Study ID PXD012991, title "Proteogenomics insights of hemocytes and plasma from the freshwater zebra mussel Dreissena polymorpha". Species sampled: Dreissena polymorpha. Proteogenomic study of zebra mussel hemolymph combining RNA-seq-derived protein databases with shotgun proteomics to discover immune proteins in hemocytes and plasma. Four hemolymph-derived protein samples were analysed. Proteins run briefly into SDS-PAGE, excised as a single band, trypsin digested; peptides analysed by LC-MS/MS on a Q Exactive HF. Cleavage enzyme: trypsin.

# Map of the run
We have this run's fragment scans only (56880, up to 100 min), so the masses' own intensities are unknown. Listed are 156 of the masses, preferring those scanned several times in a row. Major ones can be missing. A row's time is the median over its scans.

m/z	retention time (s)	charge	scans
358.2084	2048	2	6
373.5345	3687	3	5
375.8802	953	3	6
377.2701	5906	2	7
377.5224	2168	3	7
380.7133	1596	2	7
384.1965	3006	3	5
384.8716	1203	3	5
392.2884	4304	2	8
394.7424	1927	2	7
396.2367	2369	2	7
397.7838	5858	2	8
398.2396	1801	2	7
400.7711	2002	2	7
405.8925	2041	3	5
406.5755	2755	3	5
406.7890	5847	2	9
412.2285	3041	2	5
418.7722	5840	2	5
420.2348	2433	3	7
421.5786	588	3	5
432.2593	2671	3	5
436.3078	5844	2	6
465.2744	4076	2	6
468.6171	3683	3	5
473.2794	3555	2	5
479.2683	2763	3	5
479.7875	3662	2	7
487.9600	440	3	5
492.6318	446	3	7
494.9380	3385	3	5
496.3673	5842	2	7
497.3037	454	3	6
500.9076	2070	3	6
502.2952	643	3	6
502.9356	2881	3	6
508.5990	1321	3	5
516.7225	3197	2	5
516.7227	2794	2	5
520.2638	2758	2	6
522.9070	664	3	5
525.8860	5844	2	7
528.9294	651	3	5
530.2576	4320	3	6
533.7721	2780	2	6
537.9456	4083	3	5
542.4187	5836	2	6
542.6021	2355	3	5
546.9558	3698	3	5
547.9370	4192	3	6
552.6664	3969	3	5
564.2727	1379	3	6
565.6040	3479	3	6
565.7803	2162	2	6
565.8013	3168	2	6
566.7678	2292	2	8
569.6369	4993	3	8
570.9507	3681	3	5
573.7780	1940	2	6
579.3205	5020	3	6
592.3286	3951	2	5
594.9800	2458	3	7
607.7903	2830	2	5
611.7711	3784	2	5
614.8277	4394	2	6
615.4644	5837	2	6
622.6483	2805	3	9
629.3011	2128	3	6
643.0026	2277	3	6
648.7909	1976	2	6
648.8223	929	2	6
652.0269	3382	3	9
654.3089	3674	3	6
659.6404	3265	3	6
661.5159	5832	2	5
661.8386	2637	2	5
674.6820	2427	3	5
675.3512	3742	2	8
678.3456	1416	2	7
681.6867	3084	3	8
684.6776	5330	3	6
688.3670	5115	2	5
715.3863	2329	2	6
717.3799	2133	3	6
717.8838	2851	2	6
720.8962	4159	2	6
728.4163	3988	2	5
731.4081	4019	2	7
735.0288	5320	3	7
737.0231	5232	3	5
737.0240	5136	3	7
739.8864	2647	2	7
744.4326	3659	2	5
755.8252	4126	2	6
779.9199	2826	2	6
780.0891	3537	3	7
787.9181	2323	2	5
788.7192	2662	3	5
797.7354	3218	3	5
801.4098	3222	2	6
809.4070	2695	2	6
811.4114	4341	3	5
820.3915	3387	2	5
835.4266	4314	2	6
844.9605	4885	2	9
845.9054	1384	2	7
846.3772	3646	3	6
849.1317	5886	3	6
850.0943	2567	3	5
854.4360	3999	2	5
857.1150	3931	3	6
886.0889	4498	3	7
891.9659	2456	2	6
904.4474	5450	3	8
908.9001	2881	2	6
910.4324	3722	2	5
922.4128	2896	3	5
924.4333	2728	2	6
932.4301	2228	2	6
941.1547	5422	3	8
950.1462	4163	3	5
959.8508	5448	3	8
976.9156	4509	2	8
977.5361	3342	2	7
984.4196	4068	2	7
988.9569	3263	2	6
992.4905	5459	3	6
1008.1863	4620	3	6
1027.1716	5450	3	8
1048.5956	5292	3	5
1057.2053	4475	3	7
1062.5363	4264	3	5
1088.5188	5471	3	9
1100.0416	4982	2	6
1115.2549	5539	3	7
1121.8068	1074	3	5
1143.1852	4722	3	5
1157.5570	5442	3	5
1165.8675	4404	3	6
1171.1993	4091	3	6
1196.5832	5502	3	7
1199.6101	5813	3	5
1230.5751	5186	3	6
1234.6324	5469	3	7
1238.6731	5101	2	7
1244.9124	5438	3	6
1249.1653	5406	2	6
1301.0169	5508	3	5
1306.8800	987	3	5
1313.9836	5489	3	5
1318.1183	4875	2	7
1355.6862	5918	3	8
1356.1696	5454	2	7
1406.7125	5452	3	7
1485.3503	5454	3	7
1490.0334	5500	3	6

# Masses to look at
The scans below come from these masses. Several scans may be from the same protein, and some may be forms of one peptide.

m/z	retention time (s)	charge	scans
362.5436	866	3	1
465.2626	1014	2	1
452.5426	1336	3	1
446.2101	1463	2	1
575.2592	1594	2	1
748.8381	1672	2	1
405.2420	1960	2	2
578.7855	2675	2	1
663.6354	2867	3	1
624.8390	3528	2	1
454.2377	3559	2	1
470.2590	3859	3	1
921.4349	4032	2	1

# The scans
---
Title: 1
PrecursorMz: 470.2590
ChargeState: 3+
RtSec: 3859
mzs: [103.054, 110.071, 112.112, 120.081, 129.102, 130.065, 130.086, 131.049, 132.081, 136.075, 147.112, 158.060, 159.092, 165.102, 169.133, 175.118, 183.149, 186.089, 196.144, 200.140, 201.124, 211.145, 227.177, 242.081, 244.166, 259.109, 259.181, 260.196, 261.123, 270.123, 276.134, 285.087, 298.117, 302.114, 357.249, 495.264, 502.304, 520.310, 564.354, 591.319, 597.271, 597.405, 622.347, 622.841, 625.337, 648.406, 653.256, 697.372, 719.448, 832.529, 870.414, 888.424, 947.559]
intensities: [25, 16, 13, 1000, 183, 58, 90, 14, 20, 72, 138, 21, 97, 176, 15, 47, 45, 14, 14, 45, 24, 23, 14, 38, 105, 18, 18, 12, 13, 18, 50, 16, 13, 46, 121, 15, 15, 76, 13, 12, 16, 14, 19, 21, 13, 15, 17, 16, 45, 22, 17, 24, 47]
Putative peptide: FQWDLAKYPIK
Probability: 0.99
Also possible: none found
From: V-type proton ATPase subunit C (DPMN_015319, A0A9D4S624)
Peaks accounted for: immonium F (120.08), y1-H2O (129.10), y1-NH3 (130.09), immonium Y (136.08), y1 (147.11), immonium W (159.09), int. PI-CO (183.15), int. AK (200.14), int. PI (211.15), b2-NH3 (259.11), y2 (260.20), int. YP (261.12), b2 (276.13), int. WD (302.11), y3 (357.25), y4-H2O (502.30), y4 (520.31), y10-H2O^2 (622.35), y10-NH3^2 (622.84), y5 (648.41), y6 (719.45), y7 (832.53), y8 (947.56)

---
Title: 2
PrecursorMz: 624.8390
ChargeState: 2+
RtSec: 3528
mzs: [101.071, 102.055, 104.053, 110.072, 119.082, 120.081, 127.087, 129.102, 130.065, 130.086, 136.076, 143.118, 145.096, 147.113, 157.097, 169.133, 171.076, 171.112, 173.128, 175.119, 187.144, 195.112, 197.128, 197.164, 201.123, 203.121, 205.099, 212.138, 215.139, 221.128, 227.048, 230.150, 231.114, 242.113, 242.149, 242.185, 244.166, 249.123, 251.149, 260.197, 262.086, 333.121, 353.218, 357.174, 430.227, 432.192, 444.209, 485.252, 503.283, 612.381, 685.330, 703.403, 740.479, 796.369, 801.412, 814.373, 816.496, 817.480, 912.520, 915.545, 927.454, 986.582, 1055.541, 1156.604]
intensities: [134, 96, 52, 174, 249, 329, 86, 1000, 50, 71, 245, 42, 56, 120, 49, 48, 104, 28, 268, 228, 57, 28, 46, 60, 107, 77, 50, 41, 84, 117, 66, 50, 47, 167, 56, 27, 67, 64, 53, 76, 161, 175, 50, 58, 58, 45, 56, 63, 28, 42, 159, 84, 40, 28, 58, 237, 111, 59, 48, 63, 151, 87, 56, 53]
Putative peptide: TC(cam)AVLSIQDIK picked at isotope +1
Probability: 0.99
Also possible: none found
From: Uncharacterized protein (DPMN_127760, A0A9D4JZ33)
Peaks accounted for: immonium Q (101.07), y1-H2O (129.10), y1-NH3 (130.09), y1 (147.11), y2-H2O (242.19), y2 (260.20), b2 (262.09), b3 (333.12), b4 (432.19), y4 (503.28), y6 (703.40), y7 (816.50), y8 (915.55), y9 (986.58)

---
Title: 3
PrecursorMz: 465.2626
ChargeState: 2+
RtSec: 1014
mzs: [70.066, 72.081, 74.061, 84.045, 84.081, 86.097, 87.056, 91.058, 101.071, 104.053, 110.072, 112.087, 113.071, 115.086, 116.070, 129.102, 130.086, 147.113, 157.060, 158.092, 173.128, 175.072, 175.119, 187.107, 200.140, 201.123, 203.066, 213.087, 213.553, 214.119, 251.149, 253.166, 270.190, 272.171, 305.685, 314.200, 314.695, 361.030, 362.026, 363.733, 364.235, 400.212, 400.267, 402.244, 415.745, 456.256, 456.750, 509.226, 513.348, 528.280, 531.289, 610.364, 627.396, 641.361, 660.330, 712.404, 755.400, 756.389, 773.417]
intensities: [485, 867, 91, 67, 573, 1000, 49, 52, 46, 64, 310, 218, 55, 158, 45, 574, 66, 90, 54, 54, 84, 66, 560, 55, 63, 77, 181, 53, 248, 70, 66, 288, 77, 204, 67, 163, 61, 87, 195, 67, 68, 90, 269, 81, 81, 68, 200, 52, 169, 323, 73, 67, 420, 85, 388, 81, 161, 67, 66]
Putative peptide: LREELNR
Probability: 0.95
Also possible: none found
From: V-type proton ATPase subunit C (DPMN_015319, A0A9D4S624)
Peaks accounted for: immonium E-H2O (84.05), immonium L/I (86.10), immonium N (87.06), immonium R-NH3 (112.09), y1-NH3 (158.09), y1 (175.12), b2-NH3 (253.17), b2 (270.19), y6-NH3^2 (400.21), y3 (402.24), precursor-H2O^2 (456.26), precursor-NH3^2 (456.75), b4 (528.28), y4 (531.29), b5 (641.36), y5 (660.33), b6 (755.40)

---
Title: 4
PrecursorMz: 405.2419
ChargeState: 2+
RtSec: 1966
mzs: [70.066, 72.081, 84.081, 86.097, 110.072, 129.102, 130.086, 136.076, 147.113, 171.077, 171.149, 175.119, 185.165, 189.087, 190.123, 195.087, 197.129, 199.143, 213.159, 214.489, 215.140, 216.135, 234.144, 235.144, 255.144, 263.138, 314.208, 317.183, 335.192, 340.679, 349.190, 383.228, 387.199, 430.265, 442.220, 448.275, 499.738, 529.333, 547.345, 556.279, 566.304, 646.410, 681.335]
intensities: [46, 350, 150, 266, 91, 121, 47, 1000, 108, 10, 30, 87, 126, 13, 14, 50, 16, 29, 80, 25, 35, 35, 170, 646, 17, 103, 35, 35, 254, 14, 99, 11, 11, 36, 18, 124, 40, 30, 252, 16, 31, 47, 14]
Putative peptide: YVVLTSK
Probability: 0.99
Also possible: none found
From: alpha-L-fucosidase (DPMN_005268, A0A9D4MPY1)
Peaks accounted for: immonium V (72.08), immonium K-NH3 (84.08), immonium L/I (86.10), y1-H2O (129.10), y1-NH3 (130.09), immonium Y (136.08), y1 (147.11), int. TS-H2O (171.08), int. VV-CO (171.15), int. VL-CO (185.17), int. TS (189.09), int. LT-H2O (197.13), int. VV (199.14), int. VL (213.16), int. LT (215.14), y2-H2O (216.14), y2 (234.14), a2 (235.14), b2 (263.14), int. VLT (314.21), y3-H2O (317.18), y3 (335.19), y4-H2O (430.27), y4 (448.28), y5-H2O (529.33), y5 (547.35), y6 (646.41)

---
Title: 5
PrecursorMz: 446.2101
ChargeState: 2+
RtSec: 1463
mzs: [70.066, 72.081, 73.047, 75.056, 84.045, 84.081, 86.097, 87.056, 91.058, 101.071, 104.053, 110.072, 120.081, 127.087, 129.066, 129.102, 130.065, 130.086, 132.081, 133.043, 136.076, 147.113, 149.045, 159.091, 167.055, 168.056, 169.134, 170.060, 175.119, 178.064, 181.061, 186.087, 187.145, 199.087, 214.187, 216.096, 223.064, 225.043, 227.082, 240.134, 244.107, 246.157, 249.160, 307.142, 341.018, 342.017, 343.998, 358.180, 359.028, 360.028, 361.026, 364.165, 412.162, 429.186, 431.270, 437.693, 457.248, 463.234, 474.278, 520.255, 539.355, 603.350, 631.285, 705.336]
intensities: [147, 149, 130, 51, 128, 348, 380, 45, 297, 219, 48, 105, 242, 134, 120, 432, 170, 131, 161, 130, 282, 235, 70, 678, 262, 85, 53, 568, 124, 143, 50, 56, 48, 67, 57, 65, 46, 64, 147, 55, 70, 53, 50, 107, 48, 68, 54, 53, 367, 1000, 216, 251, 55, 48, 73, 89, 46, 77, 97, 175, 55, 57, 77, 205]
Putative peptide: WGQGVGC(cam)K
Probability: 0.99
Also possible: none found
From: alpha-L-fucosidase (DPMN_005268, A0A9D4MPY1)
Peaks accounted for: immonium V (72.08), immonium Q-NH3 (84.05), immonium K-NH3 (84.08), immonium Q (101.07), y1-H2O (129.10), y1-NH3 (130.09), immonium C(cam) (133.04), y1 (147.11), immonium W (159.09), b2 (244.11), y2 (307.14), y3 (364.17), b4-NH3 (412.16), b4 (429.19), precursor-NH3^2 (437.69), y4 (463.23), y5 (520.26), y6-NH3 (631.29), y7 (705.34)

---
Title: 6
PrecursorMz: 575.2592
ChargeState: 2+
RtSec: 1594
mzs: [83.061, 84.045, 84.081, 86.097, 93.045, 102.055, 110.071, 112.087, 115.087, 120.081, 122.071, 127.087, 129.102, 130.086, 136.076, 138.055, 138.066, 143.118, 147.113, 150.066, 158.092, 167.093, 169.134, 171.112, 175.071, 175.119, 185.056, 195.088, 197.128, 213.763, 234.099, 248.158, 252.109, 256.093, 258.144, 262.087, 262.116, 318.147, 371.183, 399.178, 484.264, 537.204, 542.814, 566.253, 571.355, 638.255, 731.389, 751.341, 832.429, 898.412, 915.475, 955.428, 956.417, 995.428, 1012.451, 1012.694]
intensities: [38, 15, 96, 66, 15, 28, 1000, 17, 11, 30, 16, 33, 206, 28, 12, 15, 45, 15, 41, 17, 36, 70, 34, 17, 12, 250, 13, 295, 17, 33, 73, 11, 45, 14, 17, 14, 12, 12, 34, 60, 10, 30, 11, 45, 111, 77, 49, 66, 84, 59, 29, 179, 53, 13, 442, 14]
Putative peptide: HGGFLTC(cam)SDR
Probability: 0.99
Also possible: none found
From: alpha-L-fucosidase (DPMN_005268, A0A9D4MPY1)
Peaks accounted for: immonium L/I (86.10), immonium H (110.07), immonium R-NH3 (112.09), immonium F (120.08), y1-NH3 (158.09), a2 (167.09), y1 (175.12), b2 (195.09), b3-H2O (234.10), b3 (252.11), int. TC(cam) (262.09), int. GGF (262.12), a4 (371.18), b4 (399.18), y4 (537.20), precursor-H2O^2 (566.25), y5 (638.26), y6 (751.34), y7 (898.41), y8 (955.43), y9-NH3 (995.43), y9 (1012.45)
Probably mixed in: VAM(ox)TC(cam)PVVTR, charge 2, m/z 575.29; its peaks: b2 (171.11), b3 (318.15), y5 (571.36), y6 (731.39), y7 (832.43)

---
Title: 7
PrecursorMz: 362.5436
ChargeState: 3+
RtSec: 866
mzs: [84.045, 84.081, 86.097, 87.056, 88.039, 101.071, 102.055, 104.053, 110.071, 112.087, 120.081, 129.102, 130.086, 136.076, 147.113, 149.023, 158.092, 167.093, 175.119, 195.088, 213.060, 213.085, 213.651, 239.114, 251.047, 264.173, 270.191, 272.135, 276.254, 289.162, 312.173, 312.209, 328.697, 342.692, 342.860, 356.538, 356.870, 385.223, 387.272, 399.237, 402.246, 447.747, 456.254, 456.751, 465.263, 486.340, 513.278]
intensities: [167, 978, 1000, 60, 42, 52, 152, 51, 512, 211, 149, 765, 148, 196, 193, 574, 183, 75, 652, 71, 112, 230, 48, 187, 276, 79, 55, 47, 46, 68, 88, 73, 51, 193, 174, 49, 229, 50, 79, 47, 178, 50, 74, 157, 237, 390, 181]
Putative peptide: RLREELNR
Probability: 0.99
Also possible: none found
From: V-type proton ATPase subunit C (DPMN_015319, A0A9D4S624)
Peaks accounted for: immonium E-H2O (84.05), immonium L/I (86.10), immonium N (87.06), immonium E (102.06), immonium R-NH3 (112.09), y1-NH3 (158.09), y1 (175.12), b3^2 (213.65), b2 (270.19), y2-NH3 (272.14), y2 (289.16), b5^2 (342.69), precursor-H2O^3 (356.54), precursor-NH3^3 (356.87), y3-NH3 (385.22), b6^2 (399.24), y3 (402.25), b7-NH3^2 (447.75), b7^2 (456.25), y7-NH3^2 (456.75), y7^2 (465.26), y4-H2O (513.28)

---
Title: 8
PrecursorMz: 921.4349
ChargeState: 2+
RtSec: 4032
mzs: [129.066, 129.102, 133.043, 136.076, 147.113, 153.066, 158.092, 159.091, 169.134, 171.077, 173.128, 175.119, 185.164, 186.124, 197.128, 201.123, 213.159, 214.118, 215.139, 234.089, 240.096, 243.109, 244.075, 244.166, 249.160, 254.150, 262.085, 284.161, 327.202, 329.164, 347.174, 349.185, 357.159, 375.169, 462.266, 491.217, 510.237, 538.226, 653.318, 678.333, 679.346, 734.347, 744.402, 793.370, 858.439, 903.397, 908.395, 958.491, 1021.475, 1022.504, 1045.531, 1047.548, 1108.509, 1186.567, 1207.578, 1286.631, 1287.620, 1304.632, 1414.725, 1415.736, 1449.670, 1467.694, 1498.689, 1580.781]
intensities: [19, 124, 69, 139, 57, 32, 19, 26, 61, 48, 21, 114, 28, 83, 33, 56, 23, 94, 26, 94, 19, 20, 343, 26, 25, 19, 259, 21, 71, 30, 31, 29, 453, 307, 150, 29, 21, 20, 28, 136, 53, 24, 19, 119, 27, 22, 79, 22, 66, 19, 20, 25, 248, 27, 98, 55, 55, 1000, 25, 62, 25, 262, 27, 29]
Putative peptide: C(cam)TIYPVSLDDTDISSR
Probability: 0.99
Also possible: none found
From: Guanine nucleotide-binding protein subunit beta-5 (DPMN_110978, A0A9D4QNJ0)
Peaks accounted for: a1 (133.04), immonium Y (136.08), y1-NH3 (158.09), int. PV-CO (169.13), int. SL-CO (173.13), y1 (175.12), int. PV (197.13), int. SL (201.12), int. TI (215.14), a2 (234.09), b2-H2O (244.08), b2 (262.09), int. PVS (284.16), a3 (347.17), y3 (349.19), b3-H2O (357.16), b3 (375.17), y4 (462.27), a4 (510.24), b4 (538.23), y6 (678.33), b6 (734.35), y7 (793.37), y8 (908.40), y9 (1021.48), y10 (1108.51), y11 (1207.58), y12-H2O (1286.63), y12 (1304.63), y13-H2O (1449.67), y13 (1467.69), y14 (1580.78)

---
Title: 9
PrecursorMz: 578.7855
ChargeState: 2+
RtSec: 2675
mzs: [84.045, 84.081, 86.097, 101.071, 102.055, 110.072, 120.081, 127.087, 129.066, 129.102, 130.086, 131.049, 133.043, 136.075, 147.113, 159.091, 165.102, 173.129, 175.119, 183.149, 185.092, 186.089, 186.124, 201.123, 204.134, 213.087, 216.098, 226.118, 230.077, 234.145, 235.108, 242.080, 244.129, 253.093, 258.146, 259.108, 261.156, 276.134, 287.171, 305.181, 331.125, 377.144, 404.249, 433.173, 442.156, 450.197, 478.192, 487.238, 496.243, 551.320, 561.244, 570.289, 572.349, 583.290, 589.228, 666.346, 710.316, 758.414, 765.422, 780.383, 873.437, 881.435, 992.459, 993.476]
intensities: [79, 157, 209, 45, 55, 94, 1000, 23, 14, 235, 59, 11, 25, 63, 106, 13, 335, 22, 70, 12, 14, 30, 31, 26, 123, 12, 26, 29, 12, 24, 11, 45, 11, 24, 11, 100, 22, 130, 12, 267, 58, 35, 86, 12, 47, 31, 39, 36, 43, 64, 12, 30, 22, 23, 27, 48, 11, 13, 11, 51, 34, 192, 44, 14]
Putative peptide: FQTNDFVTGK
Probability: 0.99
Also possible: none found
From: alpha-L-fucosidase (DPMN_005268, A0A9D4MPY1)
Peaks accounted for: immonium Q-NH3 (84.05), immonium K-NH3 (84.08), immonium Q (101.07), immonium F (120.08), y1-H2O (129.10), y1-NH3 (130.09), y1 (147.11), int. VT-CO (173.13), y2-H2O (186.12), int. VT (201.12), y2 (204.13), int. TN (216.10), int. ND (230.08), int. VTG (258.15), b2-NH3 (259.11), b2 (276.13), y3-H2O (287.17), y3 (305.18), int. TND (331.13), int. NDF (377.14), y4 (404.25), int. TNDF (478.19), y9-H2O^2 (496.24), y5 (551.32), b5-NH3 (589.23), y6 (666.35), y7 (780.38), y8 (881.44)

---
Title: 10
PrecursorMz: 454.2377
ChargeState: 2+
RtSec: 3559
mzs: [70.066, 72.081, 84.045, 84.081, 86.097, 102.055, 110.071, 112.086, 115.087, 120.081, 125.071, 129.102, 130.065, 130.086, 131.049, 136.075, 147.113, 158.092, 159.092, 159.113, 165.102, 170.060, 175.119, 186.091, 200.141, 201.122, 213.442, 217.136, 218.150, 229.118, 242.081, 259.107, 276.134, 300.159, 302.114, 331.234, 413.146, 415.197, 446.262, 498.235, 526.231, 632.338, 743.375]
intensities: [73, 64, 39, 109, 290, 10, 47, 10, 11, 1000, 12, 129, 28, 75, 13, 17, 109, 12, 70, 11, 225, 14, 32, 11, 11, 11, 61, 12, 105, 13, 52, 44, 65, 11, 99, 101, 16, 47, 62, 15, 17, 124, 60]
Against scan 1, this peptide measures about 501.29 Da lighter. Recurring here: scan 1's b2 and y1. Moved by the same mass: scan 1's y6 to 218.15 (y2 here), y7 to 331.23 (y3 here), y8 to 446.26 (y4 here).
Putative peptide: FQWDLAK
Probability: 0.99
Also possible: none found
From: V-type proton ATPase subunit C (DPMN_015319, A0A9D4S624)
Peaks accounted for: immonium Q-NH3 (84.05), immonium K-NH3 (84.08), immonium L/I (86.10), immonium F (120.08), y1-H2O (129.10), y1-NH3 (130.09), y1 (147.11), immonium W (159.09), y2-H2O (200.14), y2-NH3 (201.12), y2 (218.15), int. DL (229.12), b2-NH3 (259.11), b2 (276.13), int. WD (302.11), y3 (331.23), int. WDL (415.20), y4 (446.26), y5 (632.34), y6-NH3 (743.38)

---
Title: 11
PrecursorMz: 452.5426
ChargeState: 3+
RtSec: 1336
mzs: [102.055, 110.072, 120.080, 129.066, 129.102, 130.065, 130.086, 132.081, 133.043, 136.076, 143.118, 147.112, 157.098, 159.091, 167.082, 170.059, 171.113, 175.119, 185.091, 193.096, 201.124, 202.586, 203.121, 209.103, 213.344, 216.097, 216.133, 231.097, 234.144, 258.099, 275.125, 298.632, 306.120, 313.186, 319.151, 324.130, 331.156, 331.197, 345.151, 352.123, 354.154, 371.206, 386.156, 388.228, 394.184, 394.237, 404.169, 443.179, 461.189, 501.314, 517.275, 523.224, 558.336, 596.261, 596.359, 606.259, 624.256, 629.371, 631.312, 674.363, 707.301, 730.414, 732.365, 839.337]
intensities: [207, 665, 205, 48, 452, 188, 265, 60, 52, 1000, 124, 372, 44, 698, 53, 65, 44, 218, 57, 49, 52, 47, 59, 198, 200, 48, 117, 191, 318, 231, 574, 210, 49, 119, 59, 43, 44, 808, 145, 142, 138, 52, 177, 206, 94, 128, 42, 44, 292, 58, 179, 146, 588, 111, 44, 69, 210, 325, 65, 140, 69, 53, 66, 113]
Putative peptide: HHEGYTNWPSK
Probability: 0.99
Also possible: none found
From: alpha-L-fucosidase (DPMN_005268, A0A9D4MPY1)
Peaks accounted for: immonium E (102.06), immonium H (110.07), y1-H2O (129.10), y1-NH3 (130.09), immonium Y (136.08), y1 (147.11), y3-H2O^2 (157.10), immonium W (159.09), int. PS-H2O (167.08), int. PS (185.09), b3^2 (202.59), int. TN (216.10), y2-H2O (216.13), b4^2 (231.10), y2 (234.14), b2 (275.13), int. HEG-H2O (306.12), y3-H2O (313.19), int. HEG (324.13), y3 (331.20), b6-H2O^2 (354.15), b3-H2O (386.16), b3 (404.17), b4-H2O (443.18), b4 (461.19), y4 (517.28), b10-H2O^2 (596.26), b5 (624.26), y5 (631.31), b6-H2O (707.30), y6 (732.37), b7 (839.34)
Probably mixed in: HAQGETTAGINVR, charge 3, m/z 451.90; its peaks: y1 (175.12), b2 (209.10), y3 (388.23), b4 (394.18), y4 (501.31), b5 (523.22), y5 (558.34), y6 (629.37), y7 (730.41)

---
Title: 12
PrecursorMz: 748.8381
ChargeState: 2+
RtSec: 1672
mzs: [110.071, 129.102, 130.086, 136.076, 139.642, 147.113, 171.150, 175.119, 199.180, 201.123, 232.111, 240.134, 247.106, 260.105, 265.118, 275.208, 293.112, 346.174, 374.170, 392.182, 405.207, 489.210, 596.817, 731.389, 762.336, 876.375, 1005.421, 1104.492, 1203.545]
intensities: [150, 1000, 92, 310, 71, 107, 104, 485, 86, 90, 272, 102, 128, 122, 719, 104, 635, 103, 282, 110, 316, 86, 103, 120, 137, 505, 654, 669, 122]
Putative peptide: EYVVENNQDTER picked at isotope +1
Probability: 0.99
Also possible: none found
From: Serine hydroxymethyltransferase (DPMN_127942, A0A9D4JZN4)
Peaks accounted for: immonium Y (136.08), y1 (175.12), a2 (265.12), b2 (293.11), b3-H2O (374.17), b3 (392.18), y3 (405.21), y6 (762.34), y7 (876.38), y8 (1005.42), y9 (1104.49), y10 (1203.55)

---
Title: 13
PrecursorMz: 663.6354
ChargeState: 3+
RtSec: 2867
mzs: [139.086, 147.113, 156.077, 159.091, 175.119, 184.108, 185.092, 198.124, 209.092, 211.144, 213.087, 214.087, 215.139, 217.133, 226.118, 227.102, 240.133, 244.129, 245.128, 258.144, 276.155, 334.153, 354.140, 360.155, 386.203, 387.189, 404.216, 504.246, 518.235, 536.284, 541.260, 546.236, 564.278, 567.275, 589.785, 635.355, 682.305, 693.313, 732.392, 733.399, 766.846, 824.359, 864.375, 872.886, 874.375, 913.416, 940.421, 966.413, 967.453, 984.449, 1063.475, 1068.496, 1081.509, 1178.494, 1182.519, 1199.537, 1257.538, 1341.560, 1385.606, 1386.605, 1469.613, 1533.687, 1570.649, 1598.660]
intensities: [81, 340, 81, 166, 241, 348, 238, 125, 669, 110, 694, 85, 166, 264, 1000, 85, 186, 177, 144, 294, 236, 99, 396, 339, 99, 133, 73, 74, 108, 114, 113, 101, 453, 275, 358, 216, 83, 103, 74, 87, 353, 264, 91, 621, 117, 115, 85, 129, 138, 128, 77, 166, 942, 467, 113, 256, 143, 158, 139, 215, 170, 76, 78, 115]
Putative peptide: not identified
Part of the spectrum fits: DKPDFWMTREDYQEK, charge 3, m/z 663.30; its peaks: y1 (147.11), b2 (244.13), y2 (276.16), y3 (404.22), y4 (567.28), y5 (682.31), y7 (967.45), y8 (1068.50), y9 (1199.54)

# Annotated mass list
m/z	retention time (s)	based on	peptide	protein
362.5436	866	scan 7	RLREELNR	V-type proton ATPase subunit C (A0A9D4S624)
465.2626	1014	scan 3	LREELNR	V-type proton ATPase subunit C (A0A9D4S624)
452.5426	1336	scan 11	HHEGYTNWPSK	alpha-L-fucosidase (A0A9D4MPY1)
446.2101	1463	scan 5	WGQGVGC(cam)K	alpha-L-fucosidase (A0A9D4MPY1)
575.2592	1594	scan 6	HGGFLTC(cam)SDR	alpha-L-fucosidase (A0A9D4MPY1)
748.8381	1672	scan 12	EYVVENNQDTER picked at isotope +1	Serine hydroxymethyltransferase (A0A9D4JZN4)
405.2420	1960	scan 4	YVVLTSK	alpha-L-fucosidase (A0A9D4MPY1)
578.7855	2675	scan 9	FQTNDFVTGK	alpha-L-fucosidase (A0A9D4MPY1)
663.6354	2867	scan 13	no label	-
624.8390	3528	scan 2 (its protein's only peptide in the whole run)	TC(cam)AVLSIQDIK picked at isotope +1	Uncharacterized protein (A0A9D4JZ33) (rests on one peptide)
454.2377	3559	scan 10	FQWDLAK	V-type proton ATPase subunit C (A0A9D4S624)
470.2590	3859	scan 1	FQWDLAKYPIK	V-type proton ATPase subunit C (A0A9D4S624)
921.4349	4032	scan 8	C(cam)TIYPVSLDDTDISSR	Guanine nucleotide-binding protein subunit beta-5 (A0A9D4QNJ0)

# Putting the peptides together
- Scans 1, 3, 7 and 10: 4 peptides of V-type proton ATPase subunit C (DPMN_015319, A0A9D4S624). These scans cover residues 105-115 and 330-337 of its 387 residues.
- Scans 4, 5, 6, 9 and 11: 5 peptides of alpha-L-fucosidase (DPMN_005268, A0A9D4MPY1). These scans cover residues 103-120, 174-183 and 238-255 of its 302 residues.